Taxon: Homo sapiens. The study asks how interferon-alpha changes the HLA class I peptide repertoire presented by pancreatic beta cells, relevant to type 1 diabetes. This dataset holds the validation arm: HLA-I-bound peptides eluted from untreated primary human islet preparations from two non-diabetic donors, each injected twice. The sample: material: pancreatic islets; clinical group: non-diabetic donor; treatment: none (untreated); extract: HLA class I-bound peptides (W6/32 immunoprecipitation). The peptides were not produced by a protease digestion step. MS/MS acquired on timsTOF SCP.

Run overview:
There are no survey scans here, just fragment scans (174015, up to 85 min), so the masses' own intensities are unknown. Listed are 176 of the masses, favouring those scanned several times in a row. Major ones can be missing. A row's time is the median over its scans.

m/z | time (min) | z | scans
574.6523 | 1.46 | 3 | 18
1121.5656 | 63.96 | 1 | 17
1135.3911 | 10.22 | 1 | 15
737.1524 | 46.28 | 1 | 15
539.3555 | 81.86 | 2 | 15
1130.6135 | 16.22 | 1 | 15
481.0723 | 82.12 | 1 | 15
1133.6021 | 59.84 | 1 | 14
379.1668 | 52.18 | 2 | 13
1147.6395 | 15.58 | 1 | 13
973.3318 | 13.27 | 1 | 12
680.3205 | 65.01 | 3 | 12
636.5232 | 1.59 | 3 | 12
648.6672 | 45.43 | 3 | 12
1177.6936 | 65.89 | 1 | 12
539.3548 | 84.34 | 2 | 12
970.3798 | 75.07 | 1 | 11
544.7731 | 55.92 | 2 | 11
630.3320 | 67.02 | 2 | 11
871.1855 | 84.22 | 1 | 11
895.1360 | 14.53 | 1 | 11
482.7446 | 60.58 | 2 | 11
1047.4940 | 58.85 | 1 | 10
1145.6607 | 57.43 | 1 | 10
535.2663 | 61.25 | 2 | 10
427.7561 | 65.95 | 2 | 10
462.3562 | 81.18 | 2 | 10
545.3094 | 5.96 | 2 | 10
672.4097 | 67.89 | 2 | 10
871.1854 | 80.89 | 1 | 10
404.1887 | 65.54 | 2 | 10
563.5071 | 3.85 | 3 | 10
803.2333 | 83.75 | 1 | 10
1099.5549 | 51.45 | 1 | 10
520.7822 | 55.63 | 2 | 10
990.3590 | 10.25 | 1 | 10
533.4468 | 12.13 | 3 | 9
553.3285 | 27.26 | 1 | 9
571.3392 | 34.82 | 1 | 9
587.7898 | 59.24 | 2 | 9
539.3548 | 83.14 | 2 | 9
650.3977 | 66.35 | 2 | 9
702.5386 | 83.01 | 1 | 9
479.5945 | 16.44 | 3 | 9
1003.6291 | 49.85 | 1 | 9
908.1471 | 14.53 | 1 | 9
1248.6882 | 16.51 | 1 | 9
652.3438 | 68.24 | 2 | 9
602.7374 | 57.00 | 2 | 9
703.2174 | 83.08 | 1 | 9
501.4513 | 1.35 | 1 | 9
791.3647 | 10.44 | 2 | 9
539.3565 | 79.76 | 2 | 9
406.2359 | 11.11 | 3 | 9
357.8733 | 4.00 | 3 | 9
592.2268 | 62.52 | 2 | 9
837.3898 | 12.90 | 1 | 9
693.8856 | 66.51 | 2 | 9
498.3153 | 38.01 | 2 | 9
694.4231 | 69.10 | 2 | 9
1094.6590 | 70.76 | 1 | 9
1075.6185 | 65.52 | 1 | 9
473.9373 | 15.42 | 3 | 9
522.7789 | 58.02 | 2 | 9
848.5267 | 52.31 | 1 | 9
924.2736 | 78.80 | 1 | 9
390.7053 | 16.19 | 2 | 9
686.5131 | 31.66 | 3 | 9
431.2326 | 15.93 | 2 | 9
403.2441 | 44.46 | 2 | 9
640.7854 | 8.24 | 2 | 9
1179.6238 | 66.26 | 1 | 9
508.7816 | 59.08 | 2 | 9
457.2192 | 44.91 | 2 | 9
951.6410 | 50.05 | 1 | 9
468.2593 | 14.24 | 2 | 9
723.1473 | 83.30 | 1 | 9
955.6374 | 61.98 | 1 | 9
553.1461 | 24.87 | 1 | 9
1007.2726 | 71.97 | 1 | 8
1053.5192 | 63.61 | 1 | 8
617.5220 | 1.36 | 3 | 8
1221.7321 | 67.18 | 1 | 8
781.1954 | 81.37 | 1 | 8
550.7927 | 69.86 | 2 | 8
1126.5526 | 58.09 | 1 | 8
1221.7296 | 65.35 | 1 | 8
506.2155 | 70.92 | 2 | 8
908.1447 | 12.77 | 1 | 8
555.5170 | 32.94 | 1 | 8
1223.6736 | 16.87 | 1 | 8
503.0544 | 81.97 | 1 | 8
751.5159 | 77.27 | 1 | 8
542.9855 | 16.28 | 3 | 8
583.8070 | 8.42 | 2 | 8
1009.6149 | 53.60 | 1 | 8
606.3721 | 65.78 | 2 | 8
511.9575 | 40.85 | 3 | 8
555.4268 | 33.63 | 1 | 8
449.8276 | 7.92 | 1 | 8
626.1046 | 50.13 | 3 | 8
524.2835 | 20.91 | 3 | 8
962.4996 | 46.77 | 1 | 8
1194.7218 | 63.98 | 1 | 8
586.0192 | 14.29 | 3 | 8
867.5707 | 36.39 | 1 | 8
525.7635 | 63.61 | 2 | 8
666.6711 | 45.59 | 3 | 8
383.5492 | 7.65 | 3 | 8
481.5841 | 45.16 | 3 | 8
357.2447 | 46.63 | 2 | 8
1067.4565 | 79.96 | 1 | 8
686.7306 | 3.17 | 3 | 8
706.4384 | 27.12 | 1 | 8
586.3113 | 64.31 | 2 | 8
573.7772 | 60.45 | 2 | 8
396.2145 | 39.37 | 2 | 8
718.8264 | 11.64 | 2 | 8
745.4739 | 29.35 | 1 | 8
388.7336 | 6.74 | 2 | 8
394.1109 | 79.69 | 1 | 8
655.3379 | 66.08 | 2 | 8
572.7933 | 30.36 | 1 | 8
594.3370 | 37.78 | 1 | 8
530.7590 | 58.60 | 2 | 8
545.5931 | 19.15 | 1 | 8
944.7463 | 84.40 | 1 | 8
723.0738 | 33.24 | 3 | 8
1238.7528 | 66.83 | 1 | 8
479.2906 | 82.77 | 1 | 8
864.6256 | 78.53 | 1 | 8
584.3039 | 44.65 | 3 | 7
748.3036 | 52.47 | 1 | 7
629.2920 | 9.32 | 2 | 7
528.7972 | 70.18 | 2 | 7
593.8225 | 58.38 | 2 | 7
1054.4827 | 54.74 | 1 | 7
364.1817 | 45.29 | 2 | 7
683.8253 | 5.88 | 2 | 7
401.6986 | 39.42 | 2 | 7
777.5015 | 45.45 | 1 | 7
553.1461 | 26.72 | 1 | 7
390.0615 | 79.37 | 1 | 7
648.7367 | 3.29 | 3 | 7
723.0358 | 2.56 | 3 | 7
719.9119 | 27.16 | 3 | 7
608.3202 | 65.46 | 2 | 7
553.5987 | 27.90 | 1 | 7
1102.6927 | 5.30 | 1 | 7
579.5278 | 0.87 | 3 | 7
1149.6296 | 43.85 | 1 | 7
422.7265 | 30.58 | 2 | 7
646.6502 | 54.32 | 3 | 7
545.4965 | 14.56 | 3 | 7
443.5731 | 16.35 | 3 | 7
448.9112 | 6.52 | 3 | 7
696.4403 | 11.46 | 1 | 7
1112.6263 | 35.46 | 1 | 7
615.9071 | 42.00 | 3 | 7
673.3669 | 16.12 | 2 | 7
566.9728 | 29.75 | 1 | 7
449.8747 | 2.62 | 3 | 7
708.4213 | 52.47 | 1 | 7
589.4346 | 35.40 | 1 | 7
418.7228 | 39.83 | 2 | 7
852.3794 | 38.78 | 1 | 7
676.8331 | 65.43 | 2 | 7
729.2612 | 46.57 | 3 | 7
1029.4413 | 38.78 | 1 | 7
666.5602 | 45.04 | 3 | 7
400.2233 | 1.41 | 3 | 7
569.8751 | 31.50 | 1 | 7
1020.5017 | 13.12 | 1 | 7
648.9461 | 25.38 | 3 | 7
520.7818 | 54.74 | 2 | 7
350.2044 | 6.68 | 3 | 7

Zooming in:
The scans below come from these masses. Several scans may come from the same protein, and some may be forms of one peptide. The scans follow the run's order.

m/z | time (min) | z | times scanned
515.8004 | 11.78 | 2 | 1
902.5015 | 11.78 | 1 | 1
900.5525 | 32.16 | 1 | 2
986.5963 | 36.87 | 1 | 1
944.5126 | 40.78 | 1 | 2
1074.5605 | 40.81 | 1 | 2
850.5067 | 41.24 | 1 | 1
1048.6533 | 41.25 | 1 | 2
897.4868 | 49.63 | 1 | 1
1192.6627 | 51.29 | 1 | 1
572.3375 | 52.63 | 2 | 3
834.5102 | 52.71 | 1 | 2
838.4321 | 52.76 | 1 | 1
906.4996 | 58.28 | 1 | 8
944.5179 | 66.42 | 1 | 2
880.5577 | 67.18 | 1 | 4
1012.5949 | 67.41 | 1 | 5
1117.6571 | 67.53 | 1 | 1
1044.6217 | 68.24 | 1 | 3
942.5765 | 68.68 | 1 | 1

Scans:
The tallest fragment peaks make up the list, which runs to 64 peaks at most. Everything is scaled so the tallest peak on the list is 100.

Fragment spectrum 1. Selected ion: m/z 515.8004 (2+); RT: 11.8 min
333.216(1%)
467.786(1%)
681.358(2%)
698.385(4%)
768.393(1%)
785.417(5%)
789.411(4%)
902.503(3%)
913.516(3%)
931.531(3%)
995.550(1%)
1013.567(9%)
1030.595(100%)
Labelled peaks:
  333.216 y3+
  681.358 b6-NH3+
  698.385 b6+
  768.393 b7-NH3+
  785.417 b7+
  789.411 y7+
  902.503 y8+
  913.516 b8+
  1030.595 prec+
Proposed peptide: KLDNQVSKV
Conf.: 99%
From: Afadin- and alpha-actinin-binding protein (SSX2IP, Q9Y2D8)

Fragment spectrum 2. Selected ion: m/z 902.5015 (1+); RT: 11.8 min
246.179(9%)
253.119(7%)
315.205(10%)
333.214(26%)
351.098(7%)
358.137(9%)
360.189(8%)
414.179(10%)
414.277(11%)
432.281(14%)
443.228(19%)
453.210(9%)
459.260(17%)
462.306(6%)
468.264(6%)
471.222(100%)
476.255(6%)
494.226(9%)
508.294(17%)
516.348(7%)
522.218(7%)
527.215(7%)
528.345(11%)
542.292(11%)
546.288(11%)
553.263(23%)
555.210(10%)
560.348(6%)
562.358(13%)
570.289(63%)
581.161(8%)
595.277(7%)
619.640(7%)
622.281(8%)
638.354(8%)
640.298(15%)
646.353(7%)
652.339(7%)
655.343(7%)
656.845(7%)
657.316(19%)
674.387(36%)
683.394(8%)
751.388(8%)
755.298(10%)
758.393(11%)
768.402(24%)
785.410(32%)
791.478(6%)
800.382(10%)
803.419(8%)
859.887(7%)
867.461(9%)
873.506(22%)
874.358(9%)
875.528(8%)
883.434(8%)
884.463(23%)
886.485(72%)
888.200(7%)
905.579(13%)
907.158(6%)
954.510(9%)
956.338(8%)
Against scan 1, this peptide measures about 128.09 Da lighter. The peaks in common include scan 1's y3+. Shifted by that mass: scan 1's b6+ to 570.289 (b5+ here), b7+ to 657.316 (b6+ here), b8+ to 785.410 (b7+ here).
Labelled peaks:
  246.179 y2+
  315.205 y3-H2O+
  333.214 y3+
  358.137 internal DNQ
  414.277 y4-H2O+
  432.281 y4+
  443.228 a4+
  453.210 b4-H2O+
  471.222 b4+
  542.292 a5+
  553.263 b5-NH3+
  560.348 y5+
  570.289 b5+
  640.298 b6-NH3+
  657.316 b6+
  674.387 y6+
  768.402 b7-NH3+
  785.410 b7+
  884.463 prec-H2O+
Proposed peptide: LDNQVSKV
Conf.: 99%
From: Afadin- and alpha-actinin-binding protein (SSX2IP, Q9Y2D8)

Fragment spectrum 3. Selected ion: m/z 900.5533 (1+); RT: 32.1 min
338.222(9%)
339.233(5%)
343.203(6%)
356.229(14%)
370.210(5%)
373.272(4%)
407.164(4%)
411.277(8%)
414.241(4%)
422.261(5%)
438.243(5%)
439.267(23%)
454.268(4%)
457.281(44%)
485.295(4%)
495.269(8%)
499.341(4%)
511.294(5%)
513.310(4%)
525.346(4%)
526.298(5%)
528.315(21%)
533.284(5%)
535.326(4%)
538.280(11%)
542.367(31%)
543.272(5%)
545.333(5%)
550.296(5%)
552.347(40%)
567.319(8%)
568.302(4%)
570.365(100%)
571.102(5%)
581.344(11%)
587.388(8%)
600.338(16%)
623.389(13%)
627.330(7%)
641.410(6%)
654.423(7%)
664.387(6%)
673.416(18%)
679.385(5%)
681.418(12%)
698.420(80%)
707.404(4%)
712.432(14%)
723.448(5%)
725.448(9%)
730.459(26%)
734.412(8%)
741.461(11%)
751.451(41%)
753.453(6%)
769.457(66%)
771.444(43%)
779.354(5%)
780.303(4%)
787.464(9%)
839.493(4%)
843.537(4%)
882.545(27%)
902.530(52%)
Labelled peaks:
  338.222 b4-H2O+
  343.203 internal TIQ
  356.229 b4+
  414.241 internal TIQA
  439.267 b5-H2O+
  457.281 b5+
  528.315 y5-NH3+
  542.367 a6+
  545.333 y5+
  552.347 b6-H2O+
  570.365 b6+
  673.416 y6+
  681.418 b7-NH3+
  698.420 b7+
  712.432 y7-H2O+
  730.459 y7+
  741.461 a8+
  751.451 b8-H2O+
  769.457 b8+
  843.537 y8+
  882.545 prec-H2O+
Proposed peptide: GLGKTIQAI
Conf.: 99%
From: SWI/SNF-related matrix-associated actin-dependent regulator of chromatin subfamily A containing DEAD/H box 1 (SMARCAD1, Q9H4L7) (or a close relative)

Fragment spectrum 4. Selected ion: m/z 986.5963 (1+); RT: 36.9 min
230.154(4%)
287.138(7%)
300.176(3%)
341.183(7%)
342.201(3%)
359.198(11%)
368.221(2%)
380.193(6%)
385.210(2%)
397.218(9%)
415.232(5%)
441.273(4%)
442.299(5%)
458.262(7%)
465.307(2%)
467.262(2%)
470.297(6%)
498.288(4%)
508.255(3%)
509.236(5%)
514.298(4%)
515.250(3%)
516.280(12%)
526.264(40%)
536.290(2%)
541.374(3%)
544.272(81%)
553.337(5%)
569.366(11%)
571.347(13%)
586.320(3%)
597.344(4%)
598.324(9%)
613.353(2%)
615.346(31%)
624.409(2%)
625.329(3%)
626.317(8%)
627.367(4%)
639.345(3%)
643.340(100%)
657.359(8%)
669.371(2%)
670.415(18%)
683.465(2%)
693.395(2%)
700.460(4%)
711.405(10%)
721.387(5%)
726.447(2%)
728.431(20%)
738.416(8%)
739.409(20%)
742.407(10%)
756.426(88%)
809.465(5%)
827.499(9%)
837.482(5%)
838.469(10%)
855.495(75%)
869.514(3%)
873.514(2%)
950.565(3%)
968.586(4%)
Labelled peaks:
  230.154 internal TK
  287.138 b3+
  341.183 internal TKE-H2O
  342.201 internal EVL
  359.198 internal TKE
  397.218 b4-H2O+
  415.232 b4+
  441.273 internal EVLV
  458.262 internal TKEV
  470.297 internal KEVL
  516.280 a5+
  526.264 b5-H2O+
  544.272 b5+
  615.346 a6+
  625.329 b6-H2O+
  626.317 b6-NH3+
  643.340 b6+
  700.460 y6+
  728.431 a7+
  738.416 b7-H2O+
  739.409 b7-NH3+
  756.426 b7+
  827.499 a8+
  837.482 b8-H2O+
  838.469 b8-NH3+
  855.495 b8+
  968.586 prec-H2O+
Proposed peptide: GQTKEVLVI
Conf.: 99%
From: SWI/SNF-related matrix-associated actin-dependent regulator of chromatin subfamily A containing DEAD/H box 1 (SMARCAD1, Q9H4L7)

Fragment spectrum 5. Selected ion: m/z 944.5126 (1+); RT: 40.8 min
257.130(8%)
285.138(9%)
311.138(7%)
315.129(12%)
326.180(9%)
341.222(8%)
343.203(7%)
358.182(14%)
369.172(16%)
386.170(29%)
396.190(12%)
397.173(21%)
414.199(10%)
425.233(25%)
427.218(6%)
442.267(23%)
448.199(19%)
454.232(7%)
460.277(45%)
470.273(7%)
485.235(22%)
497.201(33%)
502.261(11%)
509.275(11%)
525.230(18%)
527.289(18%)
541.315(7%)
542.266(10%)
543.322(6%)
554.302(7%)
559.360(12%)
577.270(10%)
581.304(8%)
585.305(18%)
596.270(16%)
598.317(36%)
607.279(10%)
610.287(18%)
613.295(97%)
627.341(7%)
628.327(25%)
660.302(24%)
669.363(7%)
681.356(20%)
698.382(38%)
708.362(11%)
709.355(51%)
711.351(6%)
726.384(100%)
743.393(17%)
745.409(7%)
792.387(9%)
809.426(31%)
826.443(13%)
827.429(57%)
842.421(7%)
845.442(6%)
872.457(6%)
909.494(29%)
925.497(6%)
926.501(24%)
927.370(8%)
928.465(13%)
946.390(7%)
Labelled peaks:
  257.130 b3+
  315.129 internal QGE
  341.222 internal VQL
  343.203 internal QLT
  386.170 b4+
  414.199 internal QGEV
  442.267 y4-H2O+
  460.277 y4+
  485.235 b5+
  559.360 y5+
  585.305 a6+
  596.270 b6-NH3+
  613.295 b6+
  698.382 a7+
  708.362 b7-H2O+
  709.355 b7-NH3+
  726.384 b7+
  745.409 y7+
  809.426 b8-H2O+
  827.429 b8+
  926.501 prec-H2O+
Proposed peptide: AQGEVQLTV
Conf.: 99%
From: Plexin-B2 (PLXNB2, O15031)

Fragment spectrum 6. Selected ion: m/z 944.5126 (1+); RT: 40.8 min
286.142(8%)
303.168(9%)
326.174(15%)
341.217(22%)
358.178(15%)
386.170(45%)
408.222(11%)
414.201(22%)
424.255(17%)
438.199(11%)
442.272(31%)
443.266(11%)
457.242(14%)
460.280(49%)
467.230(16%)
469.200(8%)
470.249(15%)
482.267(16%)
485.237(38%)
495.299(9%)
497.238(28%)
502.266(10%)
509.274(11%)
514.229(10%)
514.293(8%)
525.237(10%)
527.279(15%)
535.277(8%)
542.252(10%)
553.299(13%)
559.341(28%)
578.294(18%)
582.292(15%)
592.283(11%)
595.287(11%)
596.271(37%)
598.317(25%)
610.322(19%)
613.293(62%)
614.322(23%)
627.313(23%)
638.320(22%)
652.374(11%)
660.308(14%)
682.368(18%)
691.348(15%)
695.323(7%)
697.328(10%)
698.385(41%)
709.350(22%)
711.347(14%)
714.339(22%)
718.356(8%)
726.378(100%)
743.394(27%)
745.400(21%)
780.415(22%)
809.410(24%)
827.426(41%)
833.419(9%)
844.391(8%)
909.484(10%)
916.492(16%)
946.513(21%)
The same precursor as scan 5 and at about the same time. Shared peaks include scan 5's b4+, b5+, b6+, b7+, b8+, y4+ and y7+.
Labelled peaks:
  286.142 internal GEV
  341.217 internal VQL
  358.178 a4+
  386.170 b4+
  414.201 internal QGEV
  442.272 y4-H2O+
  457.242 a5+
  460.280 y4+
  467.230 b5-H2O+
  485.237 b5+
  559.341 y5+
  595.287 b6-H2O+
  596.271 b6-NH3+
  613.293 b6+
  698.385 a7+
  709.350 b7-NH3+
  726.378 b7+
  745.400 y7+
  809.410 b8-H2O+
  827.426 b8+
Proposed peptide: AQGEVQLTV
Conf.: 99%
From: Plexin-B2 (PLXNB2, O15031)

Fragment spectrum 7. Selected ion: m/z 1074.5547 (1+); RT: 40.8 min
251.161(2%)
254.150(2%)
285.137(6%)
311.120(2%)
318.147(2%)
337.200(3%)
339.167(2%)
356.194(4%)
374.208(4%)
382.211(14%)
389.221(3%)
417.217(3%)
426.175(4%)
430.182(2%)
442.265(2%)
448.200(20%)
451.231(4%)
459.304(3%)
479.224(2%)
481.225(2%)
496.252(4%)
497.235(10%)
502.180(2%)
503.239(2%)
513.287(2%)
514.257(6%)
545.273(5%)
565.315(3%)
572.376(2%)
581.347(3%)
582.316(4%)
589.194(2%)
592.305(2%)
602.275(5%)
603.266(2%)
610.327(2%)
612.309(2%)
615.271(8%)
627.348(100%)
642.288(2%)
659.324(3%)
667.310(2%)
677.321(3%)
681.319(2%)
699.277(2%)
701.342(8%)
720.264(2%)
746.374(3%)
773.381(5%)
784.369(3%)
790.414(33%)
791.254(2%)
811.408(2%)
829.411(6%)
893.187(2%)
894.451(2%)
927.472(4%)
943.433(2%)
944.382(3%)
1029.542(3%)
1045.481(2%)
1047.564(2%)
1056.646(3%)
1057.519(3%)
Labelled peaks:
  254.150 internal PGV
  285.137 b2+
  318.147 internal YPG
  356.194 y3-H2O+
  374.208 y3+
  382.211 internal PGVQ
  417.217 internal YPGV
  448.200 b3+
  496.252 internal PGVQN
  602.275 b5+
  610.327 y6-NH3+
  627.348 y6+
  701.342 b6+
  773.381 y7-NH3+
  790.414 y7+
  829.411 b7+
  927.472 y8+
  943.433 b8+
  1057.519 prec-NH3+
Proposed peptide: FHYPGVQNL
Conf.: 99%
From: WD repeat-containing protein 47 (WDR47, O94967)

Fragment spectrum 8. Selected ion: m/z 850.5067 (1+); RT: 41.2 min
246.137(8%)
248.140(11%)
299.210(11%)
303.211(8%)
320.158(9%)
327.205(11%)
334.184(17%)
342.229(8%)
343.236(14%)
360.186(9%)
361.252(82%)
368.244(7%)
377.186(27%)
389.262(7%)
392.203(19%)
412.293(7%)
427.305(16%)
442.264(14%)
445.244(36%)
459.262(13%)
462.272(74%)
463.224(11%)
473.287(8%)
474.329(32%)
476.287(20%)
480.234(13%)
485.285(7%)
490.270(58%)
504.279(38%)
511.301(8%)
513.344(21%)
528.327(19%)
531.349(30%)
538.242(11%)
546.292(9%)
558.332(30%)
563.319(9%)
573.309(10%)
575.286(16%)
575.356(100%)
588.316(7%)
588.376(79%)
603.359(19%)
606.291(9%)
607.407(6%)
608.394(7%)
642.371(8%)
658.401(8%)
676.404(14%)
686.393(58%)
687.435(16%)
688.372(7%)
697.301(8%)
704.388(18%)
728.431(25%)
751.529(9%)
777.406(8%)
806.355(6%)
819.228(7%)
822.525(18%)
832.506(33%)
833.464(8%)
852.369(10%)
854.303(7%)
Labelled peaks:
  320.158 b3+
  327.205 internal VGGI
  343.236 y3-H2O+
  361.252 y3+
  377.186 b4+
  462.272 a5+
  474.329 y4+
  490.270 b5+
  513.344 y5-H2O+
  531.349 y5+
  575.356 a6+
  588.376 y6+
  603.359 b6+
  676.404 a7+
  686.393 b7-H2O+
  687.435 y7+
  704.388 b7+
  832.506 prec-H2O+
  833.464 prec-NH3+
Proposed peptide: YVGGILTK
Conf.: 99%
From: 2-hydroxyacylsphingosine 1-beta-galactosyltransferase (UGT8, Q16880)

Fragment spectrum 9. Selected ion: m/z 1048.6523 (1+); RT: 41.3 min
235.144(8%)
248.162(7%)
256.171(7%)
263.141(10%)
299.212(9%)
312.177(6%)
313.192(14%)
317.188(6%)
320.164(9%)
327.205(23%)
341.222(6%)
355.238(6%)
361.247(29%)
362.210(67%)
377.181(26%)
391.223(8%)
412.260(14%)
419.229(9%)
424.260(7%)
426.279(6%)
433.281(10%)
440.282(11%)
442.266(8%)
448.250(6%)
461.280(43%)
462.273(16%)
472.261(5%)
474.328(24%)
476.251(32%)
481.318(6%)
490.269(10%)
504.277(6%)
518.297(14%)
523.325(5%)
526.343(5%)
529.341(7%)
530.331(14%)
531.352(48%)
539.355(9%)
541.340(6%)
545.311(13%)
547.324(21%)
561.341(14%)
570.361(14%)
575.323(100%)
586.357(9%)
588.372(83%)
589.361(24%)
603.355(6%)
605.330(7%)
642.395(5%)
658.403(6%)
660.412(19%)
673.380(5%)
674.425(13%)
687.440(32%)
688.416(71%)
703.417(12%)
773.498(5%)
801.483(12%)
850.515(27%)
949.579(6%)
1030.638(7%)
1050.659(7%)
Relative to scan 8, this peptide measures about 198.15 Da heavier. Shared peaks include scan 8's y3+, y4+, y5+, y6+ and y7+. Moved by the same mass: that scan's b3+ to 518.297 (b5+ here), b4+ to 575.323 (b6+ here), b5+ to 688.416 (b7+ here).
Labelled peaks:
  235.144 internal VY-CO
  248.162 y2+
  263.141 internal VY
  320.164 internal YVG
  327.205 internal VGGI
  341.222 internal GGIL
  361.247 y3+
  362.210 b3+
  377.181 internal YVGG
  419.229 internal VYVG
  433.281 a4+
  461.280 b4+
  474.328 y4+
  518.297 b5+
  531.352 y5+
  547.324 a6+
  570.361 y6-H2O+
  575.323 b6+
  588.372 y6+
  660.412 a7+
  687.440 y7+
  688.416 b7+
  773.498 a8+
  801.483 b8+
  850.515 y8+
  949.579 y9+
  1030.638 prec-H2O+
Proposed peptide: VVYVGGILTK
Conf.: 99%
From: 2-hydroxyacylsphingosine 1-beta-galactosyltransferase (UGT8, Q16880)

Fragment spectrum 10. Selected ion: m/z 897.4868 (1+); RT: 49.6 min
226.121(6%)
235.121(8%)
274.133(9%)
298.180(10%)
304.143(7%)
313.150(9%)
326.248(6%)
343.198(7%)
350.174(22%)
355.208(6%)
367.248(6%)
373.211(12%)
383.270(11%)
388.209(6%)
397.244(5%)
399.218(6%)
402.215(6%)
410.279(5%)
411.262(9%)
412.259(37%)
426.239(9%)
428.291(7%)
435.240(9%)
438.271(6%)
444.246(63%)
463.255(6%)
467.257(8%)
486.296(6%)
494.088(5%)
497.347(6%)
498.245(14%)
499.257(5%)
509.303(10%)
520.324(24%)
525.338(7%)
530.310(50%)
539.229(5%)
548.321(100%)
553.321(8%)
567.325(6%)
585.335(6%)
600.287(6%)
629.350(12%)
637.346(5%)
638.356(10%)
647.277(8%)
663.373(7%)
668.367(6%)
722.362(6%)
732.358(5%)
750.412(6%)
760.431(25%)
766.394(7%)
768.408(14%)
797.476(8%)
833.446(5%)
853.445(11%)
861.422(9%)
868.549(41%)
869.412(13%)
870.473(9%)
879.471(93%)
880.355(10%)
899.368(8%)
Labelled peaks:
  235.121 b2+
  298.180 internal PSL
  350.174 y3+
  411.262 internal PSLL
  435.240 b4+
  463.255 y4+
  520.324 a5+
  530.310 b5-H2O+
  548.321 b5+
  663.373 y6+
  760.431 y7+
  879.471 prec-H2O+
Proposed peptide: HPSLLPSF
Conf.: 98%
From: Trifunctional purine biosynthetic protein adenosine-3 (GART, P22102)

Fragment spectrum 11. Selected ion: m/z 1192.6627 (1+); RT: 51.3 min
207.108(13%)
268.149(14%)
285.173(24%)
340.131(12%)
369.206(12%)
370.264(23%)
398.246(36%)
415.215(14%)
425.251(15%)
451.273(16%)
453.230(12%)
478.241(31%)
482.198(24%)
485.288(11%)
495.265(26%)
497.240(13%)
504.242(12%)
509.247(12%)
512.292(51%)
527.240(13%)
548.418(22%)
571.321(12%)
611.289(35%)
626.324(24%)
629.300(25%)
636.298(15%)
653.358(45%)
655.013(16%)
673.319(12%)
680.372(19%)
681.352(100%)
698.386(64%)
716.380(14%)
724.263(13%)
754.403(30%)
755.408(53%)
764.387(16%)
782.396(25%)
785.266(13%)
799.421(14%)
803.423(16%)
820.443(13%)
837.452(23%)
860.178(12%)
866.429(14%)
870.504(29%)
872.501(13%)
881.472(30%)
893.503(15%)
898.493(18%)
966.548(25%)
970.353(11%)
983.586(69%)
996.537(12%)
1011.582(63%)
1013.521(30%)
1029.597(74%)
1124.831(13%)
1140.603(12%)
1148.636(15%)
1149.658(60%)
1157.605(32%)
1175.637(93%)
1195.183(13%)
Labelled peaks:
  285.173 b2+
  370.264 a3+
  398.246 b3+
  495.265 y4+
  512.292 b4+
  680.372 b5-H2O+
  681.352 y5+
  698.386 b5+
  782.396 b6-NH3+
  799.421 b6+
  870.504 a7+
  881.472 b7-NH3+
  898.493 b7+
  983.586 a8+
  1011.582 b8+
  1175.637 prec-NH3+
Proposed peptide: RQINWTVLY
Conf.: 95%
From: Large ribosomal subunit protein eL24 (RPL24, P83731)

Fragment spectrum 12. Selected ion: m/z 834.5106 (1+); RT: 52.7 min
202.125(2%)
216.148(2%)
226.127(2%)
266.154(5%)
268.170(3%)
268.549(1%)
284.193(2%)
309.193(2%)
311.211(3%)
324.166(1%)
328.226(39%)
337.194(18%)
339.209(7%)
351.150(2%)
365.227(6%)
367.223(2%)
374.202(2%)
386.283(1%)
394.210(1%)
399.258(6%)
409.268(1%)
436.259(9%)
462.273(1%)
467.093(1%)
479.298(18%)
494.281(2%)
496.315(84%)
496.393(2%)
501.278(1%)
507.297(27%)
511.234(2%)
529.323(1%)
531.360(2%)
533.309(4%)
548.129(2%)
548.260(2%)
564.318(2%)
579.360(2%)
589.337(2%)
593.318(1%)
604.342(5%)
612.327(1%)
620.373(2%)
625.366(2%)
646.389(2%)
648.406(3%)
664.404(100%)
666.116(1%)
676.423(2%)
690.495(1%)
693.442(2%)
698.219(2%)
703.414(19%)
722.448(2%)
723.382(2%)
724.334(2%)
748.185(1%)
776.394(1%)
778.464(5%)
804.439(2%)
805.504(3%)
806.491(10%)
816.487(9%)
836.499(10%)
Labelled peaks:
  266.154 internal PAP
  268.170 b3+
  311.211 a4+
  328.226 y3+
  337.194 internal PAPA
  339.209 b4+
  399.258 y4+
  436.259 b5+
  479.298 a6+
  496.315 y5+
  507.297 b6+
  533.309 internal PAPAPV
  604.342 b7+
  664.404 y7+
  703.414 b8+
  816.487 prec-H2O+
Proposed peptide: GLPAPAPVI
Conf.: 99%
From: Histone-lysine N-methyltransferase KMT5B (KMT5B, Q4FZB7)

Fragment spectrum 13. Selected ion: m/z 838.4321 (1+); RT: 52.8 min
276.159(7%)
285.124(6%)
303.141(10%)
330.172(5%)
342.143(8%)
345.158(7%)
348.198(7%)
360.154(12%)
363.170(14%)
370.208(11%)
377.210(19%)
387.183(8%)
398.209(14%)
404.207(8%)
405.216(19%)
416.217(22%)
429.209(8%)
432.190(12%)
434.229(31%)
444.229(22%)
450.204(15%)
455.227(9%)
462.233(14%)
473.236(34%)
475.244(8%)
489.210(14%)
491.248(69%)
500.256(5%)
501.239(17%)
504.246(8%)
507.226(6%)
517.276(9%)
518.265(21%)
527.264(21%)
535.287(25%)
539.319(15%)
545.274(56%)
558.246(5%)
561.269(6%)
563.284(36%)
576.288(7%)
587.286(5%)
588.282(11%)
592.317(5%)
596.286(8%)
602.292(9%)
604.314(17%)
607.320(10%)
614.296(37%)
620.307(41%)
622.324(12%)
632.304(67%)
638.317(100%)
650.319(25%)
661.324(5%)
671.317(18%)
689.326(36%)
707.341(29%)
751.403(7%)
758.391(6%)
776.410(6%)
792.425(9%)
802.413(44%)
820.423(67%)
Labelled peaks:
  276.159 y3+
  348.198 b3+
  363.170 internal FGGT
  377.210 y4+
  405.216 b4+
  416.217 y5-H2O+
  434.229 y5+
  444.229 b5-H2O+
  462.233 b5+
  473.236 y6-H2O+
  491.248 y6+
  535.287 a6+
  545.274 b6-H2O+
  563.284 b6+
  620.307 y7-H2O+
  622.324 a7+
  632.304 b7-H2O+
  638.317 y7+
  650.319 b7+
  689.326 b8-H2O+
  707.341 b8+
  751.403 y8+
  820.423 prec-H2O+
Proposed peptide: SLFGGTSGL
Conf.: 99%
From: Probable E3 ubiquitin-protein ligase HECTD4 (HECTD4, Q9Y4D8)

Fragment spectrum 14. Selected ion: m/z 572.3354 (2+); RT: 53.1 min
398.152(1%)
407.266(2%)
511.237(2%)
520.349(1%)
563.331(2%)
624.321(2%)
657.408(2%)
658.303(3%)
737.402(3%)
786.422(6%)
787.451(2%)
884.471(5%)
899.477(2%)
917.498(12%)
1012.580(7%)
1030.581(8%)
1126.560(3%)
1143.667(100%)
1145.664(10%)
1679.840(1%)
Labelled peaks:
  398.152 internal MEH
  407.266 y3+
  511.237 internal LMEH
  520.349 y4+
  563.331 prec-H2O++
  624.321 b5+
  657.408 y5+
  737.402 b6+
  884.471 b7+
  899.477 y7-H2O+
  917.498 y7+
  1012.580 b8+
  1030.581 y8+
  1143.667 prec+
Proposed peptide: LLMEHIFKL
Conf.: 99%
From: Nuclear receptor subfamily 2 group C member 1 (NR2C1, P13056)

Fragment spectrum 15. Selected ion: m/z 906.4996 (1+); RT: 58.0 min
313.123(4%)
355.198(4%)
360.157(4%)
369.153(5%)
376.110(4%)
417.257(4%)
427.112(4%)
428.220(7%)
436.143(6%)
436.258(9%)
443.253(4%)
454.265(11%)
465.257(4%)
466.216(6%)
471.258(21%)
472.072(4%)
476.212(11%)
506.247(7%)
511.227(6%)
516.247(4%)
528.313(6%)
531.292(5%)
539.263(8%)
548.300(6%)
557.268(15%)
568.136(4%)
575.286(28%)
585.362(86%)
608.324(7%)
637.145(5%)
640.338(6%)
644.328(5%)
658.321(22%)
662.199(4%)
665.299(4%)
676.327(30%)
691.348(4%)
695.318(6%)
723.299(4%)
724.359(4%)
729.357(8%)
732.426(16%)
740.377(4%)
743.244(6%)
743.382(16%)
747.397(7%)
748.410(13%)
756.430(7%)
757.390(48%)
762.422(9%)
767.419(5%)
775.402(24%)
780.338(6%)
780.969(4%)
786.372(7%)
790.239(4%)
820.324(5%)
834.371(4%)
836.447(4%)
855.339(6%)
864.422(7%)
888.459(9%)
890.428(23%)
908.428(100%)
Labelled peaks:
  355.198 internal PGVT
  454.265 internal PGVTV
  476.212 b5+
  557.268 b6-H2O+
  575.286 b6+
  585.362 y6+
  658.321 b7-H2O+
  676.327 b7+
  732.426 y7+
  747.397 a8+
  757.390 b8-H2O+
  775.402 b8+
Proposed peptide: SSFPGVTVI
Conf.: 99%
From: tRNA wybutosine-synthesizing protein 4 (LCMT2, O60294)

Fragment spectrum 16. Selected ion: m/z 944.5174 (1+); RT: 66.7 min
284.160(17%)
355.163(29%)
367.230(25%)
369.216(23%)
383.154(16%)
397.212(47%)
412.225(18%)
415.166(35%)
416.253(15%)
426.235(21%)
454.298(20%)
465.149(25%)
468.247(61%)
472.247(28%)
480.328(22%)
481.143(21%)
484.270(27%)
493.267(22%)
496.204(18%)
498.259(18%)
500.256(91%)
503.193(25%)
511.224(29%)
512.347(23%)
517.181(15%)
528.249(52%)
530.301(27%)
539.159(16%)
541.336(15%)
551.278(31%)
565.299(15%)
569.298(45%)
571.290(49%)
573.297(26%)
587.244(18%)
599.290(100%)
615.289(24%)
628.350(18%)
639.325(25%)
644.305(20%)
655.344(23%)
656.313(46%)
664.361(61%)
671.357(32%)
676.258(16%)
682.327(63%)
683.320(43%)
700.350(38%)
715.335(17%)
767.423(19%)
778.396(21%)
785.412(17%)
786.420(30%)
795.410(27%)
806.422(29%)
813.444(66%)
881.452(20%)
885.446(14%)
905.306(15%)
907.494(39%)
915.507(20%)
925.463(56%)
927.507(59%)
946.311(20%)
Labelled peaks:
  397.212 internal PADI
  415.166 b4+
  468.247 internal PADIA
  500.256 a5+
  512.347 y5-H2O+
  528.249 b5+
  569.298 internal PADIAT
  571.290 a6+
  599.290 b6+
  682.327 b7-H2O+
  683.320 b7-H2O+ 13C
  700.350 b7+
  795.410 b8-H2O+
  813.444 b8+
  927.507 prec-NH3+
Proposed peptide: MPADIATLL
Conf.: 99%
From: SWI/SNF-related matrix-associated actin-dependent regulator of chromatin subfamily A containing DEAD/H box 1 (SMARCAD1, Q9H4L7)

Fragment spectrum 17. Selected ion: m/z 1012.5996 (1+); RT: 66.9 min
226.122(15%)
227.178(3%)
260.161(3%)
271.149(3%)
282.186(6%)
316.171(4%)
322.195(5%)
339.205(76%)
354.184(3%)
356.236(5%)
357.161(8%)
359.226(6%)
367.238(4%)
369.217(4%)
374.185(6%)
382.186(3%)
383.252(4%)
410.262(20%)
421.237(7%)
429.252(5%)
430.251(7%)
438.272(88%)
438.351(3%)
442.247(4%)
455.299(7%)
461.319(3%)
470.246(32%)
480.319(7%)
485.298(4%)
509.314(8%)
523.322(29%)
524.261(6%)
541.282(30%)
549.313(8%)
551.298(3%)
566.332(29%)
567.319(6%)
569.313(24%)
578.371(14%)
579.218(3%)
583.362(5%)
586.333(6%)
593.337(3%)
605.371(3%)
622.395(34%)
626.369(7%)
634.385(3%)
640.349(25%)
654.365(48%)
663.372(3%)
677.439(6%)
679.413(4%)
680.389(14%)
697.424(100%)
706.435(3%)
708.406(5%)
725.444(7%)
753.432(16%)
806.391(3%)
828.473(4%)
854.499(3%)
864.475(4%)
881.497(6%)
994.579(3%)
Labelled peaks:
  260.161 y2+
  316.171 b3+
  339.205 internal PQL
  357.161 internal MPQ
  359.226 y3+
  438.272 internal PQLV
  470.246 internal LMPQ
  524.261 b5-NH3+
  541.282 b5+
  566.332 internal PQLVQ
  626.369 a6+
  654.365 b6+
  680.389 y6-NH3+
  697.424 y6+
  725.444 a7+
  753.432 b7+
  828.473 y7+
  864.475 b8-NH3+
  881.497 b8+
  994.579 prec-H2O+
Proposed peptide: ALMPQLVQL
Conf.: 99%
From: Probable E3 ubiquitin-protein ligase HECTD4 (HECTD4, Q9Y4D8)

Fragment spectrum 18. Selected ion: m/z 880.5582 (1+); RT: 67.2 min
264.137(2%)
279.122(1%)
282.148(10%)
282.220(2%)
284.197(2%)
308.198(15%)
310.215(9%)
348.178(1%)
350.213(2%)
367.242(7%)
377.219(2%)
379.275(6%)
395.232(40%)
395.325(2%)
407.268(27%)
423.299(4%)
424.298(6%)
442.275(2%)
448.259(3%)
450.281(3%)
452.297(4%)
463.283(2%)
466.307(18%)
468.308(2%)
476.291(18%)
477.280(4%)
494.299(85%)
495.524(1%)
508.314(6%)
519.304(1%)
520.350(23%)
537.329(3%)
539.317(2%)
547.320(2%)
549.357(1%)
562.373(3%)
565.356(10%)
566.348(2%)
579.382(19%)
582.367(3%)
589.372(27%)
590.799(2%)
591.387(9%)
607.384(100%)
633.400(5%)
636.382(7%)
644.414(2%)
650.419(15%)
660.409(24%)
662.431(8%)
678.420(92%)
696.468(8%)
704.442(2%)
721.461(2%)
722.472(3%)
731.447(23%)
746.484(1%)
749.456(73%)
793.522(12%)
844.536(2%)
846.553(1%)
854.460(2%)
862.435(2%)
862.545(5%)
Labelled peaks:
  282.148 b3+
  284.197 internal VLA
  308.198 internal PPL
  310.215 internal PLV
  377.219 b4-H2O+
  395.232 b4+
  407.268 internal PPLV
  423.299 internal PLVL
  466.307 a5+
  476.291 b5-H2O+
  494.299 b5+
  520.350 internal PPLVL
  579.382 a6+
  589.372 b6-H2O+
  591.387 internal PPLVLA
  607.384 b6+
  650.419 a7+
  660.409 b7-H2O+
  678.420 b7+
  696.468 y7+
  721.461 a8+
  731.447 b8-H2O+
  749.456 b8+
  793.522 y8+
  862.545 prec-H2O+
Proposed peptide: SPPLVLAAL
Conf.: 99%
From: Golgi membrane protein 1 (GOLM1, Q8NBJ4)

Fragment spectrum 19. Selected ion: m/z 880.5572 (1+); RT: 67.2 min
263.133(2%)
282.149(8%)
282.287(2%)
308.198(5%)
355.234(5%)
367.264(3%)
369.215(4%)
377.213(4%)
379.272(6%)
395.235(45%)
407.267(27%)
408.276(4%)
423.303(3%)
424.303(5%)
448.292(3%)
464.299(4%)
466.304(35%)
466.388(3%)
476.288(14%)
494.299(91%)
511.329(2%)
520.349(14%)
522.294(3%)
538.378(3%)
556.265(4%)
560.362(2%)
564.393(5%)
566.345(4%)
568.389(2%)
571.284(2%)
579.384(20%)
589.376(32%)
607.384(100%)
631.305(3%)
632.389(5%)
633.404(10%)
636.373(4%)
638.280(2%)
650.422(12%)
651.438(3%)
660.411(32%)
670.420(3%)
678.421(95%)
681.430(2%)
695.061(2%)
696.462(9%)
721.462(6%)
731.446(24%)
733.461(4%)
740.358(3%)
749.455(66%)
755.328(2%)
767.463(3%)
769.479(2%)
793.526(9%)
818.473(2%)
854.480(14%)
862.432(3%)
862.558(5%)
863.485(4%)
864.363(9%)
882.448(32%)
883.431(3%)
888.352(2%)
The same precursor as scan 18 and at about the same time. Recurring here: scan 18's b3+, b4+, b5+, b6+, b7+, b8+, y7+ and y8+.
Labelled peaks:
  282.149 b3+
  308.198 internal PPL
  355.234 internal VLAA
  377.213 b4-H2O+
  395.235 b4+
  407.267 internal PPLV
  408.276 internal PPLV 13C
  423.303 internal PLVL
  466.304 a5+
  476.288 b5-H2O+
  494.299 b5+
  520.349 internal PPLVL
  579.384 a6+
  589.376 b6-H2O+
  607.384 b6+
  650.422 a7+
  660.411 b7-H2O+
  678.421 b7+
  696.462 y7+
  721.462 a8+
  731.446 b8-H2O+
  749.455 b8+
  793.526 y8+
  862.558 prec-H2O+
Proposed peptide: SPPLVLAAL
Conf.: 99%
From: Golgi membrane protein 1 (GOLM1, Q8NBJ4)

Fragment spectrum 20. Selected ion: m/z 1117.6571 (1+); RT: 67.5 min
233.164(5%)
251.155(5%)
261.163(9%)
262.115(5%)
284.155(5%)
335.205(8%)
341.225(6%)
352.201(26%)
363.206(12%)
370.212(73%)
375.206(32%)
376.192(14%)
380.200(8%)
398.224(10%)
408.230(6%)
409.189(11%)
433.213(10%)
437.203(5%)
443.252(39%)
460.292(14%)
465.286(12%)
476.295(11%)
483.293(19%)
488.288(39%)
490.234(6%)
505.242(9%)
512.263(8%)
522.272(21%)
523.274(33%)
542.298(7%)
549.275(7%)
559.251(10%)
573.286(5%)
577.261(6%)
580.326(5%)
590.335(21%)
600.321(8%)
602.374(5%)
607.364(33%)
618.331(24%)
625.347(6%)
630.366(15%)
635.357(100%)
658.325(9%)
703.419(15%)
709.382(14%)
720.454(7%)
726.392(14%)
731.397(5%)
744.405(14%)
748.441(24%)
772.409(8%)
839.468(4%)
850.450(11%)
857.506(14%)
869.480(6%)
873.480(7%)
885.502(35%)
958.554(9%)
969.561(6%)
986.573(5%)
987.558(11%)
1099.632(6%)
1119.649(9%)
Labelled peaks:
  233.164 a2+
  251.155 internal IH
  261.163 b2+
  262.115 internal NF
  341.225 internal LIN
  352.201 y3-H2O+
  370.212 y3+
  375.206 internal INF
  398.224 internal FIH
  460.292 a4+
  465.286 y4-H2O+
  483.293 y4+
  488.288 b4+
  512.263 internal NFIH
  607.364 a5+
  618.331 b5-NH3+
  630.366 y5+
  635.357 b5+
  720.454 a6+
  726.392 y6-H2O+
  744.405 y6+
  748.441 b6+
  839.468 y7-H2O+
  857.506 y7+
  885.502 b7+
  1099.632 prec-H2O+
Proposed peptide: FLINFIHTL
Conf.: 99%
From: Plexin-B2 (PLXNB2, O15031)

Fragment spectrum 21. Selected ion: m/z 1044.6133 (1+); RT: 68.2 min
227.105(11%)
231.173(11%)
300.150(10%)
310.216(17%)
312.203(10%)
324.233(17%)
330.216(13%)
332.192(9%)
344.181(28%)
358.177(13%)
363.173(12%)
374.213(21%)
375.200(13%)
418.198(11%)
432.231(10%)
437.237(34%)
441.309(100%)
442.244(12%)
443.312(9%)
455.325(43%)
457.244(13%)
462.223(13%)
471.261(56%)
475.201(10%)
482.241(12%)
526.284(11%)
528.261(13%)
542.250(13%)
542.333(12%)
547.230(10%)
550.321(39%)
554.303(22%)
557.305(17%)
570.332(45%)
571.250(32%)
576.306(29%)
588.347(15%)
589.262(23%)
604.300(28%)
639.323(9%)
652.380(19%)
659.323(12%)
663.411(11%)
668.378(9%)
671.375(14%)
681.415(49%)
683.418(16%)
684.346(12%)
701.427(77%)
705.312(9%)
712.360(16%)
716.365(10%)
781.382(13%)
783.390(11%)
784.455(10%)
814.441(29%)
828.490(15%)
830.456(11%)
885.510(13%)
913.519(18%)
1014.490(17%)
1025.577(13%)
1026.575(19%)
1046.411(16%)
Labelled peaks:
  231.173 y2+
  310.216 internal PLV
  344.181 b3+
  358.177 internal PYP
  374.213 internal YPL
  441.309 y4+
  471.261 internal PYPL
  570.332 internal PYPLV
  576.306 a5+
  604.300 b5+
  701.427 y6+
  814.441 b7+
  830.456 y7+
  885.510 a8+
  913.519 b8+
  1026.575 prec-H2O+
Proposed peptide: TLEPYPLVI
Conf.: 60%
Other contenders: TIENSRIVL (prob. 35%)
From: Gamma-glutamylaminecyclotransferase (GGACT, Q9BVM4), if the peptide is right

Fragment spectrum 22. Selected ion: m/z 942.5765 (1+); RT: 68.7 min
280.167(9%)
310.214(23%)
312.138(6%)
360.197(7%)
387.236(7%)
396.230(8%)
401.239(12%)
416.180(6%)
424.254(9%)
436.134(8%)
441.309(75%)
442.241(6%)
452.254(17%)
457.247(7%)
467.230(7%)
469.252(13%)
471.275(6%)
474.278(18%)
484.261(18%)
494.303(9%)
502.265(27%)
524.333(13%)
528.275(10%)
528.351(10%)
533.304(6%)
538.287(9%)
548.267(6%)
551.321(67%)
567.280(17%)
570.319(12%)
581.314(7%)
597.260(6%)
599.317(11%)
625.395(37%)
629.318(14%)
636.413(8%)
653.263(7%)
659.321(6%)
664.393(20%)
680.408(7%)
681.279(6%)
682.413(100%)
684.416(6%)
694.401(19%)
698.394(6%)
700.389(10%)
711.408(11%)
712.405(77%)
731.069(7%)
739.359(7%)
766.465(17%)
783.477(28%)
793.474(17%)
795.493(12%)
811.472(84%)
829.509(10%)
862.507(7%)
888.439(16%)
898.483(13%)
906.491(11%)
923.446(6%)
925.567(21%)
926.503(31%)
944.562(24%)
Labelled peaks:
  310.214 internal PLV
  441.309 y4+
  474.278 a5+
  484.261 b5-H2O+
  494.303 internal PSPLV
  502.265 b5+
  528.351 y5+
  581.314 b6-H2O+
  599.317 b6+
  625.395 y6+
  664.393 y7-H2O+
  682.413 y7+
  684.416 a7+
  694.401 b7-H2O+
  712.405 b7+
  783.477 a8+
  793.474 b8-H2O+
  795.493 y8+
  811.472 b8+
Proposed peptide: FLGPSPLVI
Conf.: 99%
From: Plexin-B2 (PLXNB2, O15031)

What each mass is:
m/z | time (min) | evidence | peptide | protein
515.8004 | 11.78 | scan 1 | KLDNQVSKV | SSX2IP
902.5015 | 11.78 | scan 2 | LDNQVSKV | SSX2IP
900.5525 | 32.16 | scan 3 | GLGKTIQAI | SMARCAD1 (or a close relative)
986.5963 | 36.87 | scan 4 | GQTKEVLVI | SMARCAD1
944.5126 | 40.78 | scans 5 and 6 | AQGEVQLTV | PLXNB2
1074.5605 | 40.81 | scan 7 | FHYPGVQNL | WDR47
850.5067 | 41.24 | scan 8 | YVGGILTK | UGT8
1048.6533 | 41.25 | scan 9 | VVYVGGILTK | UGT8
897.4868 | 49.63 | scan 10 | HPSLLPSF | GART
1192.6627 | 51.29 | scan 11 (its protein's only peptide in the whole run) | RQINWTVLY | RPL24 (rests on one peptide)
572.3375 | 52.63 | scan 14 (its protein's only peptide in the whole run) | LLMEHIFKL | NR2C1 (rests on one peptide)
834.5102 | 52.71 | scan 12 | GLPAPAPVI | KMT5B
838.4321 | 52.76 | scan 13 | SLFGGTSGL | HECTD4
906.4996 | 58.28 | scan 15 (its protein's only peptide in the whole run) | SSFPGVTVI | LCMT2 (rests on one peptide)
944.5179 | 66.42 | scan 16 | MPADIATLL | SMARCAD1
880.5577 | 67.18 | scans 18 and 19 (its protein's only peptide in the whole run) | SPPLVLAAL | GOLM1 (rests on one peptide)
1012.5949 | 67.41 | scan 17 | ALMPQLVQL | HECTD4
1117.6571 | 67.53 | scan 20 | FLINFIHTL | PLXNB2
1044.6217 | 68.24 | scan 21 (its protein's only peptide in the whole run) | TLEPYPLVI (uncertain) | GGACT, if the peptide is right (rests on one peptide)
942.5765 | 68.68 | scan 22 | FLGPSPLVI | PLXNB2

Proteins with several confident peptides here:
- Scans 1 and 2: 2 peptides of Afadin- and alpha-actinin-binding protein (SSX2IP, Q9Y2D8). These scans cover residues 355-363 of its 614 residues.
- Scans 3, 4 and 16: 3 peptides of SWI/SNF-related matrix-associated actin-dependent regulator of chromatin subfamily A containing DEAD/H box 1 (SMARCAD1, Q9H4L7). These scans cover residues 525-533, 967-975 and 1012-1020 of its 1026 residues. 1 of the peptides could also come from a close relative.
- Scans 5, 6, 20 and 22: 3 peptides of Plexin-B2 (PLXNB2, O15031). These scans cover residues 533-541, 669-677 and 1328-1336 of its 1838 residues.
- Scans 8 and 9: 2 peptides of 2-hydroxyacylsphingosine 1-beta-galactosyltransferase (UGT8, Q16880). These scans cover residues 258-267 of its 541 residues.
- Scans 13 and 17: 2 peptides of Probable E3 ubiquitin-protein ligase HECTD4 (HECTD4, Q9Y4D8). These scans cover residues 156-164 and 563-571 of its 3996 residues.